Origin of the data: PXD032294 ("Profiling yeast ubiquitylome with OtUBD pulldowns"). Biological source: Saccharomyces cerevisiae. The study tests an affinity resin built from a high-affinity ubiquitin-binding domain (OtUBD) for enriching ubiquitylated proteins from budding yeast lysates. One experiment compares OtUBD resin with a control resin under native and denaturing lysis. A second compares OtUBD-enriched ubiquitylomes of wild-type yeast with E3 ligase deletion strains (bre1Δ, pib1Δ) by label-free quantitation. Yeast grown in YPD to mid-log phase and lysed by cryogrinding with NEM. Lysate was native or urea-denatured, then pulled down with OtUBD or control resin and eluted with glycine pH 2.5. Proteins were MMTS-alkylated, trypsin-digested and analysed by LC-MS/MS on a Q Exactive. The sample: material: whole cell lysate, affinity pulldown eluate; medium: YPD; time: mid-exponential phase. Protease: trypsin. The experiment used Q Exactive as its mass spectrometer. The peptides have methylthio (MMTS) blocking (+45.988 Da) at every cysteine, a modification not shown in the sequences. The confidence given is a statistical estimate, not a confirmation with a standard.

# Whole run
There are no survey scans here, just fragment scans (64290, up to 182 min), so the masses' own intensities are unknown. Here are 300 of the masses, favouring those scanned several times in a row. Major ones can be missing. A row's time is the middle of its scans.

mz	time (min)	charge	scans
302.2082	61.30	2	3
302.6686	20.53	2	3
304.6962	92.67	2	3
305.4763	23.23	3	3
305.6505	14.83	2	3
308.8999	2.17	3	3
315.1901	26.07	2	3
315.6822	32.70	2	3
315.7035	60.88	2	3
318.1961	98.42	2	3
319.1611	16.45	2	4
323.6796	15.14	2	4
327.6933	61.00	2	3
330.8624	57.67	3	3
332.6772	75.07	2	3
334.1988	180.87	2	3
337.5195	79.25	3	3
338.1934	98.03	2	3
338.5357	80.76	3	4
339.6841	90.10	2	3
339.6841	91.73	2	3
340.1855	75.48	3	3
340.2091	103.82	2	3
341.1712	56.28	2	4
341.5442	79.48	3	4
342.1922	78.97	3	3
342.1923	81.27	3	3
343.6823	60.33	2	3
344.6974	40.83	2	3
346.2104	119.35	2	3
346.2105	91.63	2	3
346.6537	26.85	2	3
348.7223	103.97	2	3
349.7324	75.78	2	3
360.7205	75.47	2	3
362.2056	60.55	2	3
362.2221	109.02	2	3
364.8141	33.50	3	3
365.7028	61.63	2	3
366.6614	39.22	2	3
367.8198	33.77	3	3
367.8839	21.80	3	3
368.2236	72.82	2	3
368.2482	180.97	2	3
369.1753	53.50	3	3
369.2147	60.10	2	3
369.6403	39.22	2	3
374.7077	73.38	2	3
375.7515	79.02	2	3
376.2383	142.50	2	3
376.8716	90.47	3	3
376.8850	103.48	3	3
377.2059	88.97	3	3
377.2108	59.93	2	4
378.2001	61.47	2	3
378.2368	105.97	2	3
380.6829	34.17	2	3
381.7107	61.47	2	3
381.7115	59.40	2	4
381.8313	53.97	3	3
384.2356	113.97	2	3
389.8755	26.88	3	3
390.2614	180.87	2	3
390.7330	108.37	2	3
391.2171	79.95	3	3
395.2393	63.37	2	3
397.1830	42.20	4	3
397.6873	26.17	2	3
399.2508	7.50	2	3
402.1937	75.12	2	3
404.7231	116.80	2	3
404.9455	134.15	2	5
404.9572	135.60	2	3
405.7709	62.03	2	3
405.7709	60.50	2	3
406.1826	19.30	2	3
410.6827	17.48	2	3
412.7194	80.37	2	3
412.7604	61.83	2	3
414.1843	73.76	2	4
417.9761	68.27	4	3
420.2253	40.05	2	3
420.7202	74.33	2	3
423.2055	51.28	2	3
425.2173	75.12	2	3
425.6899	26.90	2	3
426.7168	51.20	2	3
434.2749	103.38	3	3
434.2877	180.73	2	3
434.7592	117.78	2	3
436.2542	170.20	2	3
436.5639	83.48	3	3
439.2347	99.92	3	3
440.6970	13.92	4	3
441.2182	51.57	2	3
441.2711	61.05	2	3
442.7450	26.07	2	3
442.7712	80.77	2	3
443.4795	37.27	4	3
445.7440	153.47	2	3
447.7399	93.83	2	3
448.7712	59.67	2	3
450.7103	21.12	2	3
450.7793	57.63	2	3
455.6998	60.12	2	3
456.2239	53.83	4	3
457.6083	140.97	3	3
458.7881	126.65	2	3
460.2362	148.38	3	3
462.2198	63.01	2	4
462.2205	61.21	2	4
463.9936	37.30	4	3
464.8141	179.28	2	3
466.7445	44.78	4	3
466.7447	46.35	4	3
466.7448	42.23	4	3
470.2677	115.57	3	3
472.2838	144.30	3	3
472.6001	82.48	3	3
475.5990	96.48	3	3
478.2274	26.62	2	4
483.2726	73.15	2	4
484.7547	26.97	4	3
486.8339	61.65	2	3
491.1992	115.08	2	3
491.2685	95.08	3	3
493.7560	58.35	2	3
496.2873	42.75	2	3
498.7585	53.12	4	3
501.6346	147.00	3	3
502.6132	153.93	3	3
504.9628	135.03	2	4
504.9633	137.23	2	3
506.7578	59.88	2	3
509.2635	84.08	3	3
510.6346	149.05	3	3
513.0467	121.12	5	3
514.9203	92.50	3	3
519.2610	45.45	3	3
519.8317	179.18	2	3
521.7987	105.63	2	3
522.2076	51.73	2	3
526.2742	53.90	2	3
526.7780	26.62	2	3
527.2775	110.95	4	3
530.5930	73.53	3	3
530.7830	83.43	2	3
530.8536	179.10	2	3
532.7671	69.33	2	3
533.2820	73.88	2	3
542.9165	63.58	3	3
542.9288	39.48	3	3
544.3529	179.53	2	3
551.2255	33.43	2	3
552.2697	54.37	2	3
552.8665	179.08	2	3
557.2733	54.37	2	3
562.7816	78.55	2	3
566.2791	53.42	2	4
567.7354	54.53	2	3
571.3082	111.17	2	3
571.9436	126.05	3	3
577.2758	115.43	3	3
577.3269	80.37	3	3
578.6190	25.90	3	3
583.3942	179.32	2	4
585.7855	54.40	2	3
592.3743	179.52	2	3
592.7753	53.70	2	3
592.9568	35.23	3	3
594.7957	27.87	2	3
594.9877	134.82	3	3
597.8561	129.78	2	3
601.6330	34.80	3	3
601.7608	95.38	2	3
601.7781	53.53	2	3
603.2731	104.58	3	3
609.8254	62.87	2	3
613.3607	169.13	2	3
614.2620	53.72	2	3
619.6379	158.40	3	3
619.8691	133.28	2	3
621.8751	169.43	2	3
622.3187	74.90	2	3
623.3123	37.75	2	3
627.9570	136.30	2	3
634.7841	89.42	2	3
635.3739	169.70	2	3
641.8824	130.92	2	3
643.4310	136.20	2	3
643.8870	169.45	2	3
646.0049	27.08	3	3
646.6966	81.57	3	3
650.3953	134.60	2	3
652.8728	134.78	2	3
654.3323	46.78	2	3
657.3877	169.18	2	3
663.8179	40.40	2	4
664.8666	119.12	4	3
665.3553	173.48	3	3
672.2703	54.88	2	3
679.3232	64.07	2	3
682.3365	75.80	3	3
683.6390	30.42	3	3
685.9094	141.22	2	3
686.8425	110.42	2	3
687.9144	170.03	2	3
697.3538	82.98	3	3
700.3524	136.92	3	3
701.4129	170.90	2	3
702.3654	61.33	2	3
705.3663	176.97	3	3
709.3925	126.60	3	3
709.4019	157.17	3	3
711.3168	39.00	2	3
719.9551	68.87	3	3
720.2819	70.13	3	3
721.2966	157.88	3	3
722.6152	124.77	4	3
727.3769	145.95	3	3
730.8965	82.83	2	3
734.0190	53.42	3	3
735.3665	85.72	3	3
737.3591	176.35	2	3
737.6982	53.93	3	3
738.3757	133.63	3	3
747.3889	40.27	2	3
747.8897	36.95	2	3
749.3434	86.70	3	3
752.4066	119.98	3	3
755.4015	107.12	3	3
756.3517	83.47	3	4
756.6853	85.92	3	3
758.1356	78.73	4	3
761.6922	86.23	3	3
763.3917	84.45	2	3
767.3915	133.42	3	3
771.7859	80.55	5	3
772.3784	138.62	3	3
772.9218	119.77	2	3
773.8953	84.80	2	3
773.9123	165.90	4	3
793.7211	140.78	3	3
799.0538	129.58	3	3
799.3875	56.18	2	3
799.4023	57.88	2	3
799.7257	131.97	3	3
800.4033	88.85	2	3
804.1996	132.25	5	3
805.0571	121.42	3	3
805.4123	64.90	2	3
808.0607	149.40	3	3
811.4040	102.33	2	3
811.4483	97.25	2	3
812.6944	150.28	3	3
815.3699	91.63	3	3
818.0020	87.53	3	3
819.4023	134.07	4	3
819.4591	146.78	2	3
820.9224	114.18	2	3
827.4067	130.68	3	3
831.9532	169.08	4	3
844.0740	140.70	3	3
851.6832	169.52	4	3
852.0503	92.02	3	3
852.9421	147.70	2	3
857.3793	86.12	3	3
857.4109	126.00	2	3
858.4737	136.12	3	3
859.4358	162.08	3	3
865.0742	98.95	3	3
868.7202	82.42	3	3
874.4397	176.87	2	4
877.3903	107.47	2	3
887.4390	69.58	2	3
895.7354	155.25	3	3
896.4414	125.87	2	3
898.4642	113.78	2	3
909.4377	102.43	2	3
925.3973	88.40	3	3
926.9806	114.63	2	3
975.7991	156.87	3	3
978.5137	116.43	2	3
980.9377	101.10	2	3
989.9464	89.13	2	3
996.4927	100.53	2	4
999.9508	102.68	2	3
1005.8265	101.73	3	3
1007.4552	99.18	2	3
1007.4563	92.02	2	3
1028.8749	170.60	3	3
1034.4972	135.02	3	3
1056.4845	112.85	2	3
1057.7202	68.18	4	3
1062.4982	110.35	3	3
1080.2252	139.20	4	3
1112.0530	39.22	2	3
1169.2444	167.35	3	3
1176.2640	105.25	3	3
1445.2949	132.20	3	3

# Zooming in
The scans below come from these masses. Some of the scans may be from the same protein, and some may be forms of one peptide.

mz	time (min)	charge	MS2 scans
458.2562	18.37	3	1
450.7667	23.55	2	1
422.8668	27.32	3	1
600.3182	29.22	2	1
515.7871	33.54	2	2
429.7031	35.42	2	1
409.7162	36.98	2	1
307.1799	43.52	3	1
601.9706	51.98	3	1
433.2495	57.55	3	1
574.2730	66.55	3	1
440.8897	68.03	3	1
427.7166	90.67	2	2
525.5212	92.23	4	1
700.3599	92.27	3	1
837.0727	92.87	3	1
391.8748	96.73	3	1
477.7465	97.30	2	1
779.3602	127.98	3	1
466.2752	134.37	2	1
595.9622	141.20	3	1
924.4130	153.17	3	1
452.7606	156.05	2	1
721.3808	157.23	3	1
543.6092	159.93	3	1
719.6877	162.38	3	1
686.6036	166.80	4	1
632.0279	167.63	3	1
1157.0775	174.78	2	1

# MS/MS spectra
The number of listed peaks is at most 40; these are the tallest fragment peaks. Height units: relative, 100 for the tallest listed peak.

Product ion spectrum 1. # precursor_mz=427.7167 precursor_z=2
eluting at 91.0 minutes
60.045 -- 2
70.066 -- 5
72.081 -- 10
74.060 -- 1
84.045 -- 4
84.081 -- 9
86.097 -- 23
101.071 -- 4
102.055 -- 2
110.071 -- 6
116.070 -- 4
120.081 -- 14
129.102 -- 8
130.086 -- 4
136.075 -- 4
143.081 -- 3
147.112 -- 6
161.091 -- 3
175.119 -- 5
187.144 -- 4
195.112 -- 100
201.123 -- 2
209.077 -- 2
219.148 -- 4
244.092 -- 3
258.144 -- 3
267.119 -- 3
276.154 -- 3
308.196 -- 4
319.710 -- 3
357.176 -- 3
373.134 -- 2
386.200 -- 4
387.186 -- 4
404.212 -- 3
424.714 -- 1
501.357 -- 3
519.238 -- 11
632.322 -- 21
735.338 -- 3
Annotation: 147.112 [y(1) +K]; 276.154 [y(2) +E]; 404.212 [y(3) +Q]; 201.123 [b(2) +TV]; 129.102 [y(1)-H2O]; 130.086 [y(1)-NH3]; 258.144 [y(2)-H2O]; 386.200 [y(3)-H2O]; 387.186 [y(3)-NH3]; 74.060 [a(1)]; 60.045 [S immonium]; 72.081 [V immonium]; 84.045 [E-H2O immonium]; 84.081 [K-NH3 immonium]; 101.071 [Q immonium]; 102.055 [E immonium]; 136.075 [Y immonium]
Proposed peptide: TVYSQEK [90%]
Source protein: tRNA (adenine(58)-N(1))-methyltransferase non-catalytic subunit TRM6 (GCD10, P41814)

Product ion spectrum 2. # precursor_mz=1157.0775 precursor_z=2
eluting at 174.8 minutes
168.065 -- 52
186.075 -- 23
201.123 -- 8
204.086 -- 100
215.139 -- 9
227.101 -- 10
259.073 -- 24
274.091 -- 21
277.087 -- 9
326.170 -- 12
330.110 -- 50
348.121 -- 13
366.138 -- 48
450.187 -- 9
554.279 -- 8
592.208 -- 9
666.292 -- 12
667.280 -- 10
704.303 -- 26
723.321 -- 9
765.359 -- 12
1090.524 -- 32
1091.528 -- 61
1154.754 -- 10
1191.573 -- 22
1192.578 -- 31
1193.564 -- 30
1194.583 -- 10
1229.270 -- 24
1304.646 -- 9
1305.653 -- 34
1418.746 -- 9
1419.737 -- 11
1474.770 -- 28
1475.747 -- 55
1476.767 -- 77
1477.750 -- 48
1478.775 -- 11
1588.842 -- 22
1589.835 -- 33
Annotation: none
Proposed peptide: unknown

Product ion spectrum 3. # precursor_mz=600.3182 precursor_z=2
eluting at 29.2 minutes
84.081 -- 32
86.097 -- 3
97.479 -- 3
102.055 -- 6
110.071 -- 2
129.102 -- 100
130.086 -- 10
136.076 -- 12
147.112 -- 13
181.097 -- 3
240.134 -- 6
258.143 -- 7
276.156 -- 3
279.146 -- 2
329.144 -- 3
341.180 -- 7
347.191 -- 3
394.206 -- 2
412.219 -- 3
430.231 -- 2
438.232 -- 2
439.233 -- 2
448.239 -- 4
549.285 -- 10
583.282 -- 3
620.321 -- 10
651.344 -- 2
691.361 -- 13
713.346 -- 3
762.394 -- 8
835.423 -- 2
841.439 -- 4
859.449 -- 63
Annotation: 147.112 [y(1) +K]; 276.156 [y(2) +E]; 347.191 [y(3) +A]; 448.239 [y(4) +T]; 549.285 [y(5) +T]; 620.321 [y(6) +A]; 691.361 [y(7) +A]; 762.394 [y(8) +A]; 859.449 [y(9) +P]; 430.231 [y(9)^2]; 341.180 [b(3) +[-17.0265]-QTK]; 438.232 [b(4) +P]; 651.344 [b(7) +AAA]; 129.102 [y(1)-H2O]; 130.086 [y(1)-NH3]; 258.143 [y(2)-H2O]; 841.439 [y(9)-H2O]; 835.423 [b(9)-H2O]; 240.134 [internal-PAA]; 412.219 [internal-PAAAT]; 84.081 [K-NH3 immonium]; 102.055 [E immonium]
Proposed peptide: [-17.0265]-QTKPAAATTAEK [99%]
Source protein: Flavoprotein-like protein YCP4 (YCP4, P25349)

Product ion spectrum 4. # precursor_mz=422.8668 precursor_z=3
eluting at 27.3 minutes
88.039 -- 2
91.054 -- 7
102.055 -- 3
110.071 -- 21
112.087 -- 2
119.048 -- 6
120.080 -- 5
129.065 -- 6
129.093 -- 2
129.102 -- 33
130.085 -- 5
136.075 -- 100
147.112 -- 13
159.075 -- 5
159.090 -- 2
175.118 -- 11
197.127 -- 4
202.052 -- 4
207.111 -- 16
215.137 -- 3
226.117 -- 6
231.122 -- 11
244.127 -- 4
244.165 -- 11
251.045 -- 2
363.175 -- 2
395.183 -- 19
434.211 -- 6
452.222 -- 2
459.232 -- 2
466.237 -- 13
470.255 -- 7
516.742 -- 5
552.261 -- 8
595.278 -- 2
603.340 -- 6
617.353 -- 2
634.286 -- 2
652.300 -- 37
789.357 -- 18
Annotation: 175.118 [y(1) +R]; 466.237 [y(4) +GSF]; 595.278 [y(5) +E]; 652.300 [y(6) +G]; 789.357 [y(7) +H]; 395.183 [y(7)^2]; 459.232 [y(8)^2 +K]; 516.742 [y(9)^2 +D]; 552.261 [y(10)^2 +A]; 634.286 [y(6)-H2O]; 207.111 [a(2)]; 244.127 [internal-DK]; 452.222 [internal-ADKH]; 88.039 [D immonium]; 102.055 [E immonium]; 110.071 [H immonium]; 112.087 [R-NH3 immonium]; 120.080 [F immonium]; 136.075 [Y immonium]
Proposed peptide: YADKHGEGSFR [99%]
Source protein: Broad-specificity phosphatase YOR283W (YOR283W, Q12040)

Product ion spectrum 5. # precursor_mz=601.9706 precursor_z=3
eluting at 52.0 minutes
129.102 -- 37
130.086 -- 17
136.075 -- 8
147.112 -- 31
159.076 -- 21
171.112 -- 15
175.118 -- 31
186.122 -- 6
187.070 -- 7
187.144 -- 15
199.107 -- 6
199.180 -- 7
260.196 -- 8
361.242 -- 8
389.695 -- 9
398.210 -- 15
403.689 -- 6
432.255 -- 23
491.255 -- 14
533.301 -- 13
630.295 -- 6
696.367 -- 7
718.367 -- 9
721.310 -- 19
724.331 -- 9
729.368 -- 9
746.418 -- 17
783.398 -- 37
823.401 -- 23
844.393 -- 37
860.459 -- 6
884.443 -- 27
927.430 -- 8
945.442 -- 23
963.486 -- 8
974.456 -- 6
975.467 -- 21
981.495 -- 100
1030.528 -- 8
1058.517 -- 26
Annotation: 175.118 [y(1) +R]; 432.255 [y(4) +SGL]; 533.301 [y(5) +T]; 696.367 [y(6) +Y]; 783.398 [y(7) +S]; 884.443 [y(8) +T]; 981.495 [y(9) +P]; 491.255 [y(9)^2]; 724.331 [b(6)]; 823.401 [b(7) +V]; 963.486 [y(9)-H2O]; 403.689 [b(7)-NH3^2]; 171.112 [internal-GL]; 199.107 [internal-PT]; 136.075 [Y immonium]
Proposed peptide: HSKQENVPTSYTSGLR [99%]
Source protein: Broad-specificity phosphatase YOR283W (YOR283W, Q12040)

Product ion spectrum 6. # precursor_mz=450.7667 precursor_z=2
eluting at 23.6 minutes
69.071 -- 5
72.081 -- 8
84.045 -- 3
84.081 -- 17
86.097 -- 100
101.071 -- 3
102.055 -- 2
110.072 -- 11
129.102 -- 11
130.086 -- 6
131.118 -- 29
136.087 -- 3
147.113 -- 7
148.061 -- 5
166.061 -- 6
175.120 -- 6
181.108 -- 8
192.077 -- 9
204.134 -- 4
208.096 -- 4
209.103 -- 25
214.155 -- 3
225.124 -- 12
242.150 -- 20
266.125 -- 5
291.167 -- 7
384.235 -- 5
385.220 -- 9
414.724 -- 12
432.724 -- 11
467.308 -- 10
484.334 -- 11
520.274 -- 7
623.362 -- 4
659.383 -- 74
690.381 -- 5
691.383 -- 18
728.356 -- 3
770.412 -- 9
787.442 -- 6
Annotation: 147.113 [y(1) +K]; 659.383 [y(5)]; 787.442 [y(6) +Q]; 242.150 [b(2) +IQ]; 129.102 [y(1)-H2O]; 130.086 [y(1)-NH3]; 770.412 [y(6)-NH3]; 385.220 [y(6)-H2O^2]; 225.124 [b(2)-NH3]; 214.155 [a(2)]; 384.235 [internal-QRV]; 72.081 [V immonium]; 84.045 [E-H2O immonium]; 84.081 [K-NH3 immonium]; 86.097 [L/I immonium]; 101.071 [Q immonium]; 102.055 [E immonium]
Proposed peptide: IQEQRVK [35%]
Source protein: 26S proteasome regulatory subunit RPN8 (RPN8, Q08723), if the peptide is right

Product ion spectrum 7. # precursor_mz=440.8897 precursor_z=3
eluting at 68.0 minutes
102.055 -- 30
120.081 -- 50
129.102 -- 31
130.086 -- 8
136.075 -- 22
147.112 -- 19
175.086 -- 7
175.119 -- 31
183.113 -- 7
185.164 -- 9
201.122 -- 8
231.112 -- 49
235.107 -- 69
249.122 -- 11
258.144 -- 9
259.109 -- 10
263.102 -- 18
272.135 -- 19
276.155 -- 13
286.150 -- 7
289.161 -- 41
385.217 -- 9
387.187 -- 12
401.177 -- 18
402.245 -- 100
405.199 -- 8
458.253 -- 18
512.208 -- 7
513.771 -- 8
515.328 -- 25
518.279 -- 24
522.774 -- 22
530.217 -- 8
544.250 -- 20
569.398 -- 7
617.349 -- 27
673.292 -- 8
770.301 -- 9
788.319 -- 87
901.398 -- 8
Annotation: 175.119 [y(1) +R]; 289.161 [y(2) +N]; 402.245 [y(3) +L]; 515.328 [y(4) +I]; 458.253 [y(7)^2 +RED]; 522.774 [y(8)^2 +E]; 272.135 [y(2)-NH3]; 385.217 [y(3)-NH3]; 513.771 [y(8)-H2O^2]; 259.109 [b(2)-H2O]; 544.250 [b(4)-H2O]; 673.292 [b(5)-H2O]; 788.319 [b(6)-H2O]; 901.398 [b(7)-H2O]; 102.055 [a(1)]; 249.122 [a(2)]; 286.150 [internal-ER]; 401.177 [internal-RED]; 530.217 [internal-ERED]; 120.081 [F immonium]
Proposed peptide: EFEREDILNR [99%]
Source protein: Chitin synthase 3 (CHS3, P29465)

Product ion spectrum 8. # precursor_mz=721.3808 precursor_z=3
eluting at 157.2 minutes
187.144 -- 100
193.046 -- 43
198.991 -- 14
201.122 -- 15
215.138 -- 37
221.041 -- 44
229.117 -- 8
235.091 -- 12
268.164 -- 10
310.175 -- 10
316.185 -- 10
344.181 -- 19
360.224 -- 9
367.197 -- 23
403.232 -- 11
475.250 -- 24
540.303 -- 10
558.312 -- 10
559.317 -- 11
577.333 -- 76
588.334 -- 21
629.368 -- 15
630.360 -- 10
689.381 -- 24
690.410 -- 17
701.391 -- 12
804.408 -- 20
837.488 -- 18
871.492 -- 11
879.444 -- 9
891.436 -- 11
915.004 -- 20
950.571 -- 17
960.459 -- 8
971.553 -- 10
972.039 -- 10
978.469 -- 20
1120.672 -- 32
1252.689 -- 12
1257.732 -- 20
Annotation: 310.175 [y(2) +YK]; 367.197 [y(3) +G]; 577.333 [y(5) +PL]; 690.410 [y(6) +L]; 837.488 [y(7) +F]; 950.571 [y(8) +I]; 1120.672 [y(10) +GI]; 1257.732 [y(11) +H]; 629.368 [y(11)^2]; 871.492 [y(15)^2]; 915.004 [y(16)^2 +S]; 971.553 [y(17)^2 +L]; 221.041 [b(2) +AC]; 689.381 [y(12)-NH3^2]; 193.046 [a(2)]; 201.122 [internal-LS]; 268.164 [internal-PLG]
Proposed peptide: ACLSYLAHHGIIFLPLGYK [99%]
Source protein: Flavoprotein-like protein YCP4 (YCP4, P25349)

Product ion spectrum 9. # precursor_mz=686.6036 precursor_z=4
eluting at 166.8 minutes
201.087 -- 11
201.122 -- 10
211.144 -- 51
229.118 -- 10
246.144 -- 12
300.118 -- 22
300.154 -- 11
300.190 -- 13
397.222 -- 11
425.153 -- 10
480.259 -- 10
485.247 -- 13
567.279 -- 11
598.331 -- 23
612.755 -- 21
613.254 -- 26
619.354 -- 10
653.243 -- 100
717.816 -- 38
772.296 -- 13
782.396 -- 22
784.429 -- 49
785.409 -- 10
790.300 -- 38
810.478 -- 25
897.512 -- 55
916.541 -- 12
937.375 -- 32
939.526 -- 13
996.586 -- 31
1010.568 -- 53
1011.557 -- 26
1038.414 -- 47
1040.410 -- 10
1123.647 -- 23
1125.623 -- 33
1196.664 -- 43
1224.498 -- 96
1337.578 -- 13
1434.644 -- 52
Annotation: 425.153 [y(3) +CEK]; 653.243 [y(5) +PM]; 790.300 [y(6) +H]; 937.375 [y(7) +F]; 1038.414 [y(8) +T]; 1224.498 [y(9) +W]; 612.755 [y(9)^2]; 1337.578 [y(10) +I]; 1434.644 [y(11) +P]; 717.816 [y(11)^2]; 300.190 [b(3) +SVL]; 784.429 [b(7)]; 897.512 [b(8) +L]; 996.586 [b(9) +V]; 1125.623 [b(10) +E]; 1196.664 [b(11) +A]; 772.296 [y(6)-H2O]; 619.354 [b(6)-H2O]; 201.087 [internal-EA]; 201.122 [internal-LS]; 211.144 [internal-IP]; 229.118 [internal-VE]; 300.154 [internal-VEA]; 397.222 [internal-PIW]; 485.247 [internal-LSHF]; 782.396 [internal-PIWTFH]; 613.254 [y(9)^2 iso1]
Proposed peptide: SVLLSHFLVEAIPIWTFHPMCEK [99%]
Source protein: C-4 methylsterol oxidase ERG25 (ERG25, P53045)

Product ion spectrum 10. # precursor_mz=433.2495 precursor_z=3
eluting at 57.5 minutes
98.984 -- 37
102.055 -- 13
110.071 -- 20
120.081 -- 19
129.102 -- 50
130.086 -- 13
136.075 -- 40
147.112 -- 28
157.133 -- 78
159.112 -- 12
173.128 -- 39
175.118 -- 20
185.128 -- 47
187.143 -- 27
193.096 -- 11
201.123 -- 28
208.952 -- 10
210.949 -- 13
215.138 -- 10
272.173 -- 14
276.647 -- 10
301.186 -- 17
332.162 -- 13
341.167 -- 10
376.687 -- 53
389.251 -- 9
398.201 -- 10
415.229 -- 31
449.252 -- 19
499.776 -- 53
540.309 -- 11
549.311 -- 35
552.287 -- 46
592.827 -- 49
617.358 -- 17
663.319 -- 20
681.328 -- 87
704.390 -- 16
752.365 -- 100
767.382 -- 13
Annotation: 175.118 [y(1) +R]; 272.173 [y(2) +P]; 449.252 [y(8)^2]; 499.776 [y(9)^2 +T]; 549.311 [y(10)^2 +V]; 592.827 [y(11)^2 +S]; 201.123 [b(2) +LS]; 767.382 [y(7)-NH3]; 540.309 [y(10)-H2O^2]; 173.128 [a(2)]
Proposed peptide: LSVTLNNAGRPR [99%]
Source protein: Vacuolar amino acid transporter 1 (AVT1, P47082)

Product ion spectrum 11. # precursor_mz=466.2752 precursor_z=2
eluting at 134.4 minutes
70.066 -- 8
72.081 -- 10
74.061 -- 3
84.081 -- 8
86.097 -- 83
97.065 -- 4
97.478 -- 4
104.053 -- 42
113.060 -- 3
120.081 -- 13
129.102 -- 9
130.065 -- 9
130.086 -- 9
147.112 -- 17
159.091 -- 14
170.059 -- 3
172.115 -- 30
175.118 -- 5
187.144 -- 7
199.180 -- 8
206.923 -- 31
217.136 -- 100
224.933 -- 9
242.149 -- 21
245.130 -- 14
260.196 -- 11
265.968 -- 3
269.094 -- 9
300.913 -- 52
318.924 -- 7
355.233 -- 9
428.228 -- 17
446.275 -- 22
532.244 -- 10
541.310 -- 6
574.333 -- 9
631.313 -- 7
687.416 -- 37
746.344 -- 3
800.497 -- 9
Annotation: 147.112 [y(1) +K]; 260.196 [y(2) +L]; 446.275 [y(3) +W]; 574.333 [y(4) +Q]; 687.416 [y(5) +L]; 800.497 [y(6) +I]; 245.130 [b(2) +MI]; 129.102 [y(1)-H2O]; 130.086 [y(1)-NH3]; 217.136 [a(2)]; 242.149 [internal-LQ]; 355.233 [internal-ILQ]; 428.228 [internal-LQW]; 541.310 [internal-ILQW]; 84.081 [K-NH3 immonium]; 86.097 [L/I immonium]; 104.053 [M immonium]; 159.091 [W immonium]
Proposed peptide: MILQWLK [99%]
Source protein: Broad-specificity phosphatase YOR283W (YOR283W, Q12040)

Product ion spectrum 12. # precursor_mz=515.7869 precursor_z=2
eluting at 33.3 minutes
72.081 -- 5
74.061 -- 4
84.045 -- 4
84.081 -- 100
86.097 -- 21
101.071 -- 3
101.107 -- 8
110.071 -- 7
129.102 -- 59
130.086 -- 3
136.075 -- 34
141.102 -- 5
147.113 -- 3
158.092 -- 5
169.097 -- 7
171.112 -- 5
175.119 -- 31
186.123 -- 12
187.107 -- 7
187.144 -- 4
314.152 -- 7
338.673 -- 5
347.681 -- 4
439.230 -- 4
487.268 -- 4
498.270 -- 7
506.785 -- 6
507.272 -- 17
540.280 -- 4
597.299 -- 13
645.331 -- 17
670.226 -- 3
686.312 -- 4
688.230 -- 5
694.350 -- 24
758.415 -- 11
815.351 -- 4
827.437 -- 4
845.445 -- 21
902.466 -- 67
Annotation: 175.119 [y(1) +R]; 645.331 [y(5)]; 758.415 [y(6) +L]; 845.445 [y(7) +S]; 902.466 [y(8) +G]; 186.123 [b(2) +KG]; 158.092 [y(1)-NH3]; 827.437 [y(7)-H2O]; 169.097 [b(2)-NH3]; 101.107 [a(1)]; 506.785 [parent-H2O^2]; 507.272 [parent-NH3^2]; 84.045 [E-H2O immonium]; 84.081 [K-NH3 immonium]; 86.097 [L/I immonium]
Proposed peptide: KGSLENNIR [99%]
Source protein: Large ribosomal subunit protein uL16 (RPL10, P41805)

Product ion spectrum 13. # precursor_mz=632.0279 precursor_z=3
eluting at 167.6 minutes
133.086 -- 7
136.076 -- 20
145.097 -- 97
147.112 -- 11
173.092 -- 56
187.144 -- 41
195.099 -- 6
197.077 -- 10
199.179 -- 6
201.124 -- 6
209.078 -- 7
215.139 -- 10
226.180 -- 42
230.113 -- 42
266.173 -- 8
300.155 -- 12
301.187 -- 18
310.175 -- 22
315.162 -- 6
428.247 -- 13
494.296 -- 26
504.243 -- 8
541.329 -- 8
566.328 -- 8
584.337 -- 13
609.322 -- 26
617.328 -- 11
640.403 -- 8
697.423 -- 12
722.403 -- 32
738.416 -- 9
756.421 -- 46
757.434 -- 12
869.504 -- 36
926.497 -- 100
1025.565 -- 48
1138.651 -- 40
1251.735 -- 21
Annotation: 147.112 [y(1) +K]; 310.175 [y(2) +Y]; 494.296 [y(4) +AL]; 609.322 [y(5) +D]; 722.403 [y(6) +L]; 926.497 [y(8) +GF]; 1025.565 [y(9) +V]; 1138.651 [y(10) +I]; 1251.735 [y(11) +L]; 173.092 [b(2) +TA]; 230.113 [b(3) +G]; 756.421 [b(8)]; 869.504 [b(9) +I]; 738.416 [b(8)-H2O]; 145.097 [a(2)]; 300.155 [internal-LDA]; 428.247 [internal-ADKL]; 136.076 [Y immonium]
Proposed peptide: TAGVADKLIVGFLDALYK [99%]
Source protein: Sphingosine-1-phosphate lyase (DPL1, Q05567)

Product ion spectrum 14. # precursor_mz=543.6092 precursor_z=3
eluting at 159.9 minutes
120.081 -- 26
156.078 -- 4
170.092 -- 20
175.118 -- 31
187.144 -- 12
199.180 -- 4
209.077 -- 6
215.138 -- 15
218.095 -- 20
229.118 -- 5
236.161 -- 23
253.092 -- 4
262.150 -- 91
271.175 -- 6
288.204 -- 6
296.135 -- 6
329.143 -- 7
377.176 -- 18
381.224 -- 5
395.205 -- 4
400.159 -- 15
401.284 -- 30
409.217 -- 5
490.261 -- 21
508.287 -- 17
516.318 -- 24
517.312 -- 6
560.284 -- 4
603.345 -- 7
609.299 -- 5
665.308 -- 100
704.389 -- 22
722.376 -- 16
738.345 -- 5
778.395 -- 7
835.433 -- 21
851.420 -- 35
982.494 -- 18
Annotation: 175.118 [y(1) +R]; 288.204 [y(2) +L]; 401.284 [y(3) +I]; 516.318 [y(4) +D]; 665.308 [y(5) +C]; 778.395 [y(6) +I]; 409.217 [b(4)]; 508.287 [b(5) +V]; 722.376 [b(7) +VD]; 851.420 [b(8) +E]; 271.175 [y(2)-NH3]; 381.224 [a(4)]; 229.118 [internal-DI]; 296.135 [internal-SAH]; 395.205 [internal-SAHV]
Proposed peptide: LSAHVVDEICDILR [99%]
Source protein: Sphingosine-1-phosphate lyase (DPL1, Q05567)
Probably mixed in: NMFDHFMTLLDSR, 3+, precursor 542.92. Ions: 262.150 [y(2)]; 377.176 [y(3)]; 490.261 [y(4)]; 603.345 [y(5)]; 704.389 [y(6)]; 835.433 [y(7)]; 982.494 [y(8)]

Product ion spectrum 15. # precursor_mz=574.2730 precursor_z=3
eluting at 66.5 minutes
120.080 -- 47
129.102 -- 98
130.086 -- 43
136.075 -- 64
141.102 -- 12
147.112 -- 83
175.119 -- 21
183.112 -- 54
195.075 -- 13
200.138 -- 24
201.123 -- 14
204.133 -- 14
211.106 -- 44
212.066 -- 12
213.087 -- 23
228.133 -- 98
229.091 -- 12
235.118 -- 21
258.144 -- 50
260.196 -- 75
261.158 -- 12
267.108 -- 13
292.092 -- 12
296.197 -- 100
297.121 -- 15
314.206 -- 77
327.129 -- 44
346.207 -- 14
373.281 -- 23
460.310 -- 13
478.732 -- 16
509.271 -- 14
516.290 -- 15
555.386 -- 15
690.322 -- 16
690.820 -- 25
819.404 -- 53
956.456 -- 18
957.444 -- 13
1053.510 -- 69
Annotation: 147.112 [y(1) +K]; 346.207 [y(3) +AQ]; 509.271 [y(4) +Y]; 819.404 [y(6) +FY]; 956.456 [y(7) +H]; 478.732 [y(7)^2]; 1053.510 [y(8) +P]; 690.322 [y(11)^2 +PDN]; 228.133 [b(2) +LN]; 129.102 [y(1)-H2O]; 130.086 [y(1)-NH3]; 258.144 [y(2)-NH3]; 211.106 [b(2)-NH3]; 200.138 [a(2)]; 213.087 [internal-PD]; 229.091 [internal-NN]; 235.118 [internal-PH]; 327.129 [internal-NPD]; 120.080 [F immonium]; 136.075 [Y immonium]; 690.820 [y(11)^2 iso1]
Proposed peptide: LNNPDNPHFYYAQK [99%]
Source protein: Chitin synthase 3 (CHS3, P29465)

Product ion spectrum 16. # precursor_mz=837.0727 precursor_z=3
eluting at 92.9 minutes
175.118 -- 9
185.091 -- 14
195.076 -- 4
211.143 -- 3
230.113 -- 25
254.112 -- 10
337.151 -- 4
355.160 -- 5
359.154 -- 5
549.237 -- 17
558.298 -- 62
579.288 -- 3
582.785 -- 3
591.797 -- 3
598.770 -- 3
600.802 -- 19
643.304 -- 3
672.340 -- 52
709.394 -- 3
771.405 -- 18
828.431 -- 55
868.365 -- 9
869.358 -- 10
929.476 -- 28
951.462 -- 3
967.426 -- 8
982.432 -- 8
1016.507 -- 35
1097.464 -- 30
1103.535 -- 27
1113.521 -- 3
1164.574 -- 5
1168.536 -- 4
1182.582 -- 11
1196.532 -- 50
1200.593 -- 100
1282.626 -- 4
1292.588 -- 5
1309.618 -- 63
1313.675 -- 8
Annotation: 175.118 [y(1) +R]; 558.298 [y(5)]; 672.340 [y(6) +N]; 771.405 [y(7) +V]; 828.431 [y(8) +G]; 929.476 [y(9) +T]; 1016.507 [y(10) +S]; 1103.535 [y(11) +S]; 1200.593 [y(12) +P]; 600.802 [y(12)^2]; 1313.675 [y(13) +L]; 230.113 [b(2) +TQ]; 359.154 [b(3) +E]; 869.358 [b(7)]; 982.432 [b(8) +L]; 1097.464 [b(9) +D]; 549.237 [b(9)^2]; 1196.532 [b(10) +V]; 598.770 [b(10)^2]; 1309.618 [b(11) +L]; 1182.582 [y(12)-H2O]; 591.797 [y(12)-H2O^2]; 1292.588 [b(11)-NH3]; 1168.536 [a(10)]; 185.091 [internal-PS]; 211.143 [internal-LP]
Proposed peptide: TQEQMNHLDVLPSSTGVNPNATR [99%]
Source protein: Chitin synthase 3 (CHS3, P29465)

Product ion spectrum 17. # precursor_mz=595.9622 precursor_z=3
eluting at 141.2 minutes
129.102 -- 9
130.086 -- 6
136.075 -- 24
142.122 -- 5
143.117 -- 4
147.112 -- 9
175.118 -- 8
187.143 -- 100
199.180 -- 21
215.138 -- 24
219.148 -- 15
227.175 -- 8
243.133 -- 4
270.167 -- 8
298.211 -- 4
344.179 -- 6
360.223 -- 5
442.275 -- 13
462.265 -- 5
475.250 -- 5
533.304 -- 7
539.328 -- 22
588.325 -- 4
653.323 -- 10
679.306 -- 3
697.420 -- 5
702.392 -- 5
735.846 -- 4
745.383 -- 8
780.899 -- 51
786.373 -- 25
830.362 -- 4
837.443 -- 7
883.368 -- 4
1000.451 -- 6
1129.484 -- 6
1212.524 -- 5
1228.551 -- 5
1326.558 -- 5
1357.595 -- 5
Annotation: none
Proposed peptide: none found

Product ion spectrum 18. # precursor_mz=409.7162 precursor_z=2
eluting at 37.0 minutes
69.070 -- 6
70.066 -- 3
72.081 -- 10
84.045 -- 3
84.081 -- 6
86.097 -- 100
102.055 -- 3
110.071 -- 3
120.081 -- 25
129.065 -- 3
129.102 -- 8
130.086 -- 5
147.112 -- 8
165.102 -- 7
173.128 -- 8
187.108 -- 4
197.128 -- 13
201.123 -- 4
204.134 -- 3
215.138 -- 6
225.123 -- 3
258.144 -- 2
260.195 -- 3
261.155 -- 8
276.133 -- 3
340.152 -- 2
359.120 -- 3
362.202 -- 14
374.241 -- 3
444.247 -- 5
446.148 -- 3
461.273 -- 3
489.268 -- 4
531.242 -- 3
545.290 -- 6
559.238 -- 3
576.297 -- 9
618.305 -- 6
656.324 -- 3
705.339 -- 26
Annotation: 147.112 [y(1) +K]; 260.195 [y(2) +L]; 374.241 [y(3) +N]; 489.268 [y(4) +D]; 618.305 [y(5) +E]; 705.339 [y(6) +S]; 201.123 [b(2) +IS]; 559.238 [b(5) +EDN]; 129.102 [y(1)-H2O]; 130.086 [y(1)-NH3]; 173.128 [a(2)]; 531.242 [a(5)]; 359.120 [internal-EDN]; 446.148 [internal-SEDN]; 84.045 [E-H2O immonium]; 84.081 [K-NH3 immonium]; 86.097 [L/I immonium]; 102.055 [E immonium]
Proposed peptide: ISEDNLK [98%]
Source protein: Probable thioesterase YBR096W (YBR096W, P38256)
Probably mixed in: EIDVTGGK, 2+, precursor 409.72. Ions: 204.134 [y(2)]; 261.155 [y(3)]; 362.202 [y(4)]; 461.273 [y(5)]; 576.297 [y(6)]

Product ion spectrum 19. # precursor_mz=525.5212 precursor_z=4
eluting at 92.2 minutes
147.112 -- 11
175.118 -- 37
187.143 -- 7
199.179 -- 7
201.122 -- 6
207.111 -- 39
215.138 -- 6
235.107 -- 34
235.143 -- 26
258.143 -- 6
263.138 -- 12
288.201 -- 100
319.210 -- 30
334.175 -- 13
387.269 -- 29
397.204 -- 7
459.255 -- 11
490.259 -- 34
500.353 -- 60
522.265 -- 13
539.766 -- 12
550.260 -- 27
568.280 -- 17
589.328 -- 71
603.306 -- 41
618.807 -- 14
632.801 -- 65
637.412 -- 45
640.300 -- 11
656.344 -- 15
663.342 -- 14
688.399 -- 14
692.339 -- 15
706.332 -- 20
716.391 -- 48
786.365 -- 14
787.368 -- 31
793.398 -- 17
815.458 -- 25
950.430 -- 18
Annotation: 175.118 [y(1) +R]; 288.201 [y(2) +L]; 490.259 [y(4) +SD]; 589.328 [y(5) +V]; 688.399 [y(6) +V]; 656.344 [b(6)]; 793.398 [b(7) +H]; 397.204 [b(7)^2]; 539.766 [b(10)^2 +LGD]; 568.280 [b(11)^2 +G]; 632.801 [b(12)^2 +E]; 706.332 [b(13)^2 +F]
Proposed peptide: RVGNTQHLGDGEFVVSDLR [99%]
Source protein: Broad-specificity phosphatase YOR283W (YOR283W, Q12040)

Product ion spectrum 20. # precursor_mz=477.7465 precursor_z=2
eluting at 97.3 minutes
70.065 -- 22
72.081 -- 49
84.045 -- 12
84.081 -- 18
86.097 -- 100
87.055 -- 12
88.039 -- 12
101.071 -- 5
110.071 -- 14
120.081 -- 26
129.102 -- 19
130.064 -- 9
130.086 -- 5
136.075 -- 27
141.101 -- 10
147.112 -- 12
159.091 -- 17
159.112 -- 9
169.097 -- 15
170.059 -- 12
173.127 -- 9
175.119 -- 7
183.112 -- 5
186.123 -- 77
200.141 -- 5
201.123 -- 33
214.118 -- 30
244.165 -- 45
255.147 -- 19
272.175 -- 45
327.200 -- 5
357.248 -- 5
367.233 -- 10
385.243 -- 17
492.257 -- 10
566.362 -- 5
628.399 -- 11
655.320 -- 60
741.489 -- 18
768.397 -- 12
Annotation: 175.119 [y(1) +R]; 492.257 [y(4) +VMS]; 655.320 [y(5) +Y]; 768.397 [y(6) +I]; 272.175 [a(2)]; 72.081 [V immonium]; 86.097 [L/I immonium]; 136.075 [Y immonium]; 159.091 [W immonium]
Proposed peptide: WIYVMSR [99%]
Source protein: Probable thioesterase YBR096W (YBR096W, P38256)
Probably mixed in: NVILSAIPK, 2+, precursor 477.80. Ions: 147.112 [y(1)]; 214.118 [b(2)]; 244.165 [y(2)]; 327.200 [b(3)]; 357.248 [y(3)]; 628.399 [y(6)]; 741.489 [y(7)]

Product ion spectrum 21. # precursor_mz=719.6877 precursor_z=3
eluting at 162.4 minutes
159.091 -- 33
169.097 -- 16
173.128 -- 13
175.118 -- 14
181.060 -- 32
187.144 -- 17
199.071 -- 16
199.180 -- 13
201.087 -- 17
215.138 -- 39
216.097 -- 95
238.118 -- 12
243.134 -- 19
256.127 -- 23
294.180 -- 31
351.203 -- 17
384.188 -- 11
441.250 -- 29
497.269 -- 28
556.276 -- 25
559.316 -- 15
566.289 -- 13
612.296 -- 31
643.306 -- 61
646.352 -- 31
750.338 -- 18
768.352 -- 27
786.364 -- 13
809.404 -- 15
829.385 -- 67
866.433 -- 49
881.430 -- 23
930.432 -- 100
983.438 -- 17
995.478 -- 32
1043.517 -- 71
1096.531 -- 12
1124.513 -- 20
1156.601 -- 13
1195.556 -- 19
Annotation: 294.180 [y(2) +FK]; 441.250 [y(3) +F]; 556.276 [y(4) +D]; 643.306 [y(5) +S]; 829.385 [y(6) +W]; 930.432 [y(7) +T]; 1043.517 [y(8) +L]; 1156.601 [y(9) +I]; 216.097 [b(2) +SQ]; 384.188 [b(4) +PA]; 199.071 [b(2)-NH3]; 566.289 [b(6)-H2O]; 983.438 [b(10)-H2O]; 1096.531 [b(11)-H2O]; 169.097 [internal-PA]; 187.144 [internal-LT-CO]; 215.138 [internal-LT]; 238.118 [internal-PAS-H2O]; 256.127 [internal-PAS]; 497.269 [internal-PASLQ]; 612.296 [internal-PASLQD]; 159.091 [W immonium]
Proposed peptide: SQPASLQDSSILTWSDFFK [99%]
Source protein: Presequence translocated-associated motor subunit PAM17, mitochondrial (PAM17, P36147)

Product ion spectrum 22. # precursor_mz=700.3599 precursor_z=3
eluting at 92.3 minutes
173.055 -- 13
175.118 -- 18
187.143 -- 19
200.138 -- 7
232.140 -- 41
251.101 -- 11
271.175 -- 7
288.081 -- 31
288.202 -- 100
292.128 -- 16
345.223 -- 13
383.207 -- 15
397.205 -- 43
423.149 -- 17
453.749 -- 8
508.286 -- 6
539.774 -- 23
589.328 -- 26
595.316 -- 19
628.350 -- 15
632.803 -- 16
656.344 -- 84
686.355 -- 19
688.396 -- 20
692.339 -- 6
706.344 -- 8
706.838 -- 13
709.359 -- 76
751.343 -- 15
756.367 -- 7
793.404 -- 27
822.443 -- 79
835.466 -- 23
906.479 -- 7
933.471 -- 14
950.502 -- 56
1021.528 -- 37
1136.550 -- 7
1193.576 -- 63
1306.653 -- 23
Same neutral mass as scan 19, at another charge and at about the same time. Recurring here: that scan's b(7), b(7)^2, b(10)^2, b(12)^2, y(1), y(2), y(5) and y(6).
Annotation: 175.118 [y(1) +R]; 288.202 [y(2) +L]; 589.328 [y(5) +VSD]; 688.396 [y(6) +V]; 835.466 [y(7) +F]; 1021.528 [y(9) +GE]; 1136.550 [y(10) +D]; 1193.576 [y(11) +G]; 1306.653 [y(12) +L]; 656.344 [b(6)]; 793.404 [b(7) +H]; 397.205 [b(7)^2]; 906.479 [b(8) +L]; 453.749 [b(8)^2]; 539.774 [b(10)^2 +GD]; 632.803 [b(12)^2 +GE]; 271.175 [y(2)-NH3]; 628.350 [a(6)]
Proposed peptide: RVGNTQHLGDGEFVVSDLR [99%]
Source protein: Broad-specificity phosphatase YOR283W (YOR283W, Q12040)
Probably mixed in: GDDYQINSYLGR, 2+, precursor 700.83. Ions: 173.055 [b(2)]; 232.140 [y(2)]; 288.081 [b(3)]; 345.223 [y(3)]; 508.286 [y(4)]; 595.316 [y(5)]; 709.359 [y(6)]; 822.443 [y(7)]; 950.502 [y(8)]

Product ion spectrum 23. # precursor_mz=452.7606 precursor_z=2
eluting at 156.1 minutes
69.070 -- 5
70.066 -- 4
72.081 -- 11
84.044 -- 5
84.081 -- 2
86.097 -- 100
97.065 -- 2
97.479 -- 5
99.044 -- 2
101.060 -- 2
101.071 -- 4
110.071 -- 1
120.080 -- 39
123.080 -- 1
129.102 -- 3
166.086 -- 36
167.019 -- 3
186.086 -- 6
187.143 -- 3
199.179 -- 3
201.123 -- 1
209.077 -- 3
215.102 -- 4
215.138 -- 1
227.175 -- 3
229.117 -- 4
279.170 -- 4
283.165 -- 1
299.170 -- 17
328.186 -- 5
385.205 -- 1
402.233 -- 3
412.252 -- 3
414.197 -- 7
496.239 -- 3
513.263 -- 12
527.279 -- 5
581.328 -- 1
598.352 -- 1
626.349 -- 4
Annotation: 166.086 [y(1) +F]; 279.170 [y(2) +I]; 215.102 [b(2) +VD]; 328.186 [b(3) +I]; 385.205 [b(4) +G]; 513.263 [b(5) +Q]; 626.349 [b(6) +I]; 496.239 [b(5)-NH3]; 598.352 [a(6)]; 186.086 [internal-GQ]; 199.179 [internal-II-CO]; 201.123 [internal-DI-CO]; 227.175 [internal-II]; 229.117 [internal-DI]; 299.170 [internal-IGQ]; 412.252 [internal-IGQI]; 414.197 [internal-DIGQ]; 72.081 [V immonium]; 84.044 [Q-NH3 immonium]; 86.097 [L/I immonium]; 101.071 [Q immonium]; 120.080 [F immonium]
Proposed peptide: VDIGQIIF [99%]
Source protein: Large ribosomal subunit protein uL16 (RPL10, P41805)

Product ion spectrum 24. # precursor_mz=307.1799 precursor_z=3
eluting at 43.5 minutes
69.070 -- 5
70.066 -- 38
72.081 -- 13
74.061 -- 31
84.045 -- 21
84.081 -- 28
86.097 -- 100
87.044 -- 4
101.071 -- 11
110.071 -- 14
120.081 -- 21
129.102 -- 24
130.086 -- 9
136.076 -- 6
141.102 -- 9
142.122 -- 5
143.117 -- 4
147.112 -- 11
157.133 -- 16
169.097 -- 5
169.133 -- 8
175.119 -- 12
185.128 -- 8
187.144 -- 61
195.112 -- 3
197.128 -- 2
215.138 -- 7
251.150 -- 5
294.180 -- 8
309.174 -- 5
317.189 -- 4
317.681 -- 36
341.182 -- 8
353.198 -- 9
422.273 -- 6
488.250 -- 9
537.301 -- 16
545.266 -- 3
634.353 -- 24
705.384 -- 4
Annotation: 147.112 [y(1) +K]; 74.061 [y(1)^2]; 294.180 [y(2) +F]; 422.273 [y(3) +K]; 537.301 [y(4) +D]; 634.353 [y(5) +P]; 317.681 [y(5)^2]; 705.384 [y(6) +A]; 353.198 [y(6)^2]; 215.138 [b(2) +TI]; 129.102 [y(1)-H2O]; 130.086 [y(1)-NH3]; 197.128 [b(2)-H2O]; 187.144 [a(2)]; 141.102 [internal-AP-CO]; 157.133 [internal-IA-CO]; 169.097 [internal-AP]; 185.128 [internal-IA]; 341.182 [internal-PDK]; 488.250 [internal-PDKF]; 70.066 [P immonium]; 84.081 [K-NH3 immonium]; 86.097 [L/I immonium]; 120.081 [F immonium]
Proposed peptide: TIAPDKFK [99%]
Source protein: Chitin synthase 3 (CHS3, P29465)

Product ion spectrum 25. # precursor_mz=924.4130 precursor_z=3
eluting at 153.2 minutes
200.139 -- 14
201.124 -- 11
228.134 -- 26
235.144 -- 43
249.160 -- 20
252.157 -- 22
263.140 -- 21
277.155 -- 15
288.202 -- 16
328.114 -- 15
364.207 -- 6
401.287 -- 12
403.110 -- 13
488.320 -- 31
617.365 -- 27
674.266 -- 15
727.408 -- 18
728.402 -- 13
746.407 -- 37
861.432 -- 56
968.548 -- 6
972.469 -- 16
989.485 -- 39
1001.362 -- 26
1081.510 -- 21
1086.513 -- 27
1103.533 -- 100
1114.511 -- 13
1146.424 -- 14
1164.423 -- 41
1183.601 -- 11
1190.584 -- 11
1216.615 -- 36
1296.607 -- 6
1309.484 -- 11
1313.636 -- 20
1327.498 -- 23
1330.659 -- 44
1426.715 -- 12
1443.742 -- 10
Annotation: 288.202 [y(2) +LR]; 401.287 [y(3) +L]; 488.320 [y(4) +S]; 617.365 [y(5) +E]; 746.407 [y(6) +E]; 861.432 [y(7) +D]; 989.485 [y(8) +Q]; 1103.533 [y(9) +N]; 1216.615 [y(10) +L]; 1330.659 [y(11) +N]; 1443.742 [y(12) +L]; 674.266 [b(7)]; 1001.362 [b(10) +PDD]; 1164.423 [b(11) +Y]; 1327.498 [b(12) +Y]; 728.402 [y(6)-H2O]; 972.469 [y(8)-NH3]; 1086.513 [y(9)-NH3]; 1313.636 [y(11)-NH3]; 1426.715 [y(12)-NH3]; 1146.424 [b(11)-H2O]; 1309.484 [b(12)-H2O]; 200.139 [internal-LN-CO]; 201.124 [internal-SL]; 228.134 [internal-LN]; 249.160 [internal-YL-CO]; 277.155 [internal-YL]; 328.114 [internal-DDP]; 403.110 [internal-N[+0.9840]GDD]
Proposed peptide: TGLN[+0.9840]GDDPDDYYLNLNQDEESLLR with an M+1 precursor [90%]
Source protein: Chitin synthase 3 (CHS3, P29465)

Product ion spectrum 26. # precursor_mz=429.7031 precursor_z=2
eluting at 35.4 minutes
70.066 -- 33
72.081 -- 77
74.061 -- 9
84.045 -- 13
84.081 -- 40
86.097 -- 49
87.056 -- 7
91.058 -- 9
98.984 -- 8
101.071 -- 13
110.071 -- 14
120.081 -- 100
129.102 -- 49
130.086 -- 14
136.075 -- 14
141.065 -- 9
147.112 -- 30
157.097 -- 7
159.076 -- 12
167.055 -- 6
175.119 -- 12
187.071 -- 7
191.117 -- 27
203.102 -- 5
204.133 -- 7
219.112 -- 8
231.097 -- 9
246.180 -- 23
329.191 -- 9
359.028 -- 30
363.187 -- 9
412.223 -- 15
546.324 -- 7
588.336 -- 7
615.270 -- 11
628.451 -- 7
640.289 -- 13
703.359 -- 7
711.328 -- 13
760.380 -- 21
Annotation: 147.112 [y(1) +K]; 363.187 [y(3) +SE]; 640.289 [y(5) +NY]; 711.328 [y(6) +A]; 219.112 [b(2) +FA]; 129.102 [y(1)-H2O]; 130.086 [y(1)-NH3]; 191.117 [a(2)]; 84.045 [E-H2O immonium]; 84.081 [K-NH3 immonium]; 87.056 [N immonium]; 120.081 [F immonium]; 136.075 [Y immonium]
Proposed peptide: FANYSEK [95%]
Source protein: tRNA (adenine(58)-N(1))-methyltransferase non-catalytic subunit TRM6 (GCD10, P41814)

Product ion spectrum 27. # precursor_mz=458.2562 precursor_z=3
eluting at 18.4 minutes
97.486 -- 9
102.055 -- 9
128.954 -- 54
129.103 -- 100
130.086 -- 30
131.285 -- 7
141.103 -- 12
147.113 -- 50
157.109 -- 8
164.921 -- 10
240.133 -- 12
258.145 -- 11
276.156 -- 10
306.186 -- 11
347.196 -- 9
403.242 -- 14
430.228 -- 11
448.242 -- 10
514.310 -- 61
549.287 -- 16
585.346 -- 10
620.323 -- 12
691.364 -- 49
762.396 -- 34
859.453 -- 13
Relative to scan 3, this peptide measures about 173.12 Da heavier. The peaks in common include that scan's y(3), y(4), y(5), y(6), y(7), y(8), y(9) and y(9)^2. Moved by the same mass: that scan's b(3) to 514.310 (b(4) here).
Annotation: 147.113 [y(1) +K]; 276.156 [y(2) +E]; 347.196 [y(3) +A]; 448.242 [y(4) +T]; 549.287 [y(5) +T]; 620.323 [y(6) +A]; 691.364 [y(7) +A]; 762.396 [y(8) +A]; 859.453 [y(9) +P]; 430.228 [y(9)^2]; 514.310 [b(4)]; 306.186 [b(5)^2 +P]; 129.103 [y(1)-H2O]; 130.086 [y(1)-NH3]; 258.145 [y(2)-H2O]; 240.133 [internal-PAA]; 102.055 [E immonium]
Proposed peptide: RQTKPAAATTAEK [99%]
Source protein: Flavoprotein-like protein YCP4 (YCP4, P25349)

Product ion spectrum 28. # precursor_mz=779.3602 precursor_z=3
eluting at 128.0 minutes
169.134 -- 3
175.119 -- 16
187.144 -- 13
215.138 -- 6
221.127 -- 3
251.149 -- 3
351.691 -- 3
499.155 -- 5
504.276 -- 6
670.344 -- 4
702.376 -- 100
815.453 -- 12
Annotation: 175.119 [y(1) +R]; 504.276 [y(4) +SLE]; 702.376 [y(6) +PT]; 351.691 [y(6)^2]; 815.453 [y(7) +I]
Proposed peptide: SVN[+0.9840]GSQDSYYTGNFIPTSLER [45%]; else SVNGSQDSYYTGN[+0.9840]FIPTSLER [10%]
Source protein: Uncharacterized protein YGL082W (YGL082W, P53155), if the peptide is right

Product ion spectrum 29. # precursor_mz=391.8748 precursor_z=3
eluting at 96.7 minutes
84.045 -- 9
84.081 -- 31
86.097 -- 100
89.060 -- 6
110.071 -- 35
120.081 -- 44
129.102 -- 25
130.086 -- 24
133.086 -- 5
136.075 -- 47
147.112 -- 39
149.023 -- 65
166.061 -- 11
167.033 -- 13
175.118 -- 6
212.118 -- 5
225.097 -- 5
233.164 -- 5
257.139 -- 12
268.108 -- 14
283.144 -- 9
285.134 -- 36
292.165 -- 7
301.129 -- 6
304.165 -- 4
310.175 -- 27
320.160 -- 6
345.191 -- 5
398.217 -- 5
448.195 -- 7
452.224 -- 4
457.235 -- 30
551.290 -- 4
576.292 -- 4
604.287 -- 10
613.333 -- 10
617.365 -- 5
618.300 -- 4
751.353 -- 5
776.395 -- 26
Annotation: 147.112 [y(1) +K]; 310.175 [y(2) +Y]; 613.333 [y(5) +GVF]; 776.395 [y(6) +Y]; 457.235 [y(7)^2 +H]; 398.217 [b(3) +LFH]; 618.300 [b(5) +YG]; 129.102 [y(1)-H2O]; 130.086 [y(1)-NH3]; 292.165 [y(2)-H2O]; 233.164 [a(2)]; 257.139 [internal-FH-CO]; 285.134 [internal-FH]; 301.129 [internal-HY]; 304.165 [internal-GVF]; 320.160 [internal-YGV]; 448.195 [internal-FHY]; 84.081 [K-NH3 immonium]; 86.097 [L/I immonium]; 110.071 [H immonium]; 120.081 [F immonium]; 136.075 [Y immonium]
Proposed peptide: LFHYGVFYK [99%]
Source protein: C-4 methylsterol oxidase ERG25 (ERG25, P53045)

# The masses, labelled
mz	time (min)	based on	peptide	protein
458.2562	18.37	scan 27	RQTKPAAATTAEK	YCP4
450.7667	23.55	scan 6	IQEQRVK (only a guess)	RPN8, if the peptide is right
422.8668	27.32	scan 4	YADKHGEGSFR	YOR283W
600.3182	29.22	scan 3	[-17.0265]-QTKPAAATTAEK	YCP4
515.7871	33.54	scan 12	KGSLENNIR	RPL10
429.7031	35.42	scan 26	FANYSEK	GCD10
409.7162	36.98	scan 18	ISEDNLK	YBR096W
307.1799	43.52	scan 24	TIAPDKFK	CHS3
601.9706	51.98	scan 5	HSKQENVPTSYTSGLR	YOR283W
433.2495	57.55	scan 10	LSVTLNNAGRPR	AVT1
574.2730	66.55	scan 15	LNNPDNPHFYYAQK	CHS3
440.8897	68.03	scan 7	EFEREDILNR	CHS3
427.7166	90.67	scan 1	TVYSQEK	GCD10
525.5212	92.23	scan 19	RVGNTQHLGDGEFVVSDLR	YOR283W
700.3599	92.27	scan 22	RVGNTQHLGDGEFVVSDLR	YOR283W
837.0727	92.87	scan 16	TQEQMNHLDVLPSSTGVNPNATR	CHS3
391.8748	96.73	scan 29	LFHYGVFYK	ERG25
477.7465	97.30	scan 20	WIYVMSR	YBR096W
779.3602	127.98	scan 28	SVN[+0.9840]GSQDSYYTGNFIPTSLER (only a guess)	YGL082W, if the peptide is right
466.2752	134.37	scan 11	MILQWLK	YOR283W
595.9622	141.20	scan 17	unassigned	-
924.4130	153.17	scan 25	TGLN[+0.9840]GDDPDDYYLNLNQDEESLLR with an M+1 precursor	CHS3
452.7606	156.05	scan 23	VDIGQIIF	RPL10
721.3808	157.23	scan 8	ACLSYLAHHGIIFLPLGYK	YCP4
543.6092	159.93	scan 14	LSAHVVDEICDILR	DPL1
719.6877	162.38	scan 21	SQPASLQDSSILTWSDFFK	PAM17
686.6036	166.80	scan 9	SVLLSHFLVEAIPIWTFHPMCEK	ERG25
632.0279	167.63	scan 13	TAGVADKLIVGFLDALYK	DPL1
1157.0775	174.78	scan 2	unassigned	-

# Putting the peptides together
- Scans 1 and 26: 2 peptides of tRNA (adenine(58)-N(1))-methyltransferase non-catalytic subunit TRM6 (GCD10, P41814). These scans cover residues 172-178 and 284-290 of its 478 residues.
- Scans 3, 8 and 27: 3 peptides of Flavoprotein-like protein YCP4 (YCP4, P25349). These scans cover residues 128-146 and 222-234 of its 247 residues.
- Scans 4, 5, 11, 19 and 22: 4 peptides of Broad-specificity phosphatase YOR283W (YOR283W, Q12040). These scans cover residues 86-101, 119-129, 172-178 and 210-228 of its 230 residues.
- Scans 7, 15, 16, 24 and 25: 5 peptides of Chitin synthase 3 (CHS3, P29465). These scans cover residues 2-25, 49-85, 980-987 and 1147-1156 of its 1165 residues.
- Scans 9 and 29: 2 peptides of C-4 methylsterol oxidase ERG25 (ERG25, P53045). These scans cover residues 104-126 and 162-170 of its 309 residues.
- Scans 12 and 23: 2 peptides of Large ribosomal subunit protein uL16 (RPL10, P41805). These scans cover residues 129-136 and 203-211 of its 221 residues.
- Scans 13 and 14: 2 peptides of Sphingosine-1-phosphate lyase (DPL1, Q05567). These scans cover residues 518-531 and 562-579 of its 589 residues.
- Scans 18 and 20: 2 peptides of Probable thioesterase YBR096W (YBR096W, P38256). These scans cover residues 148-154 and 199-205 of its 230 residues.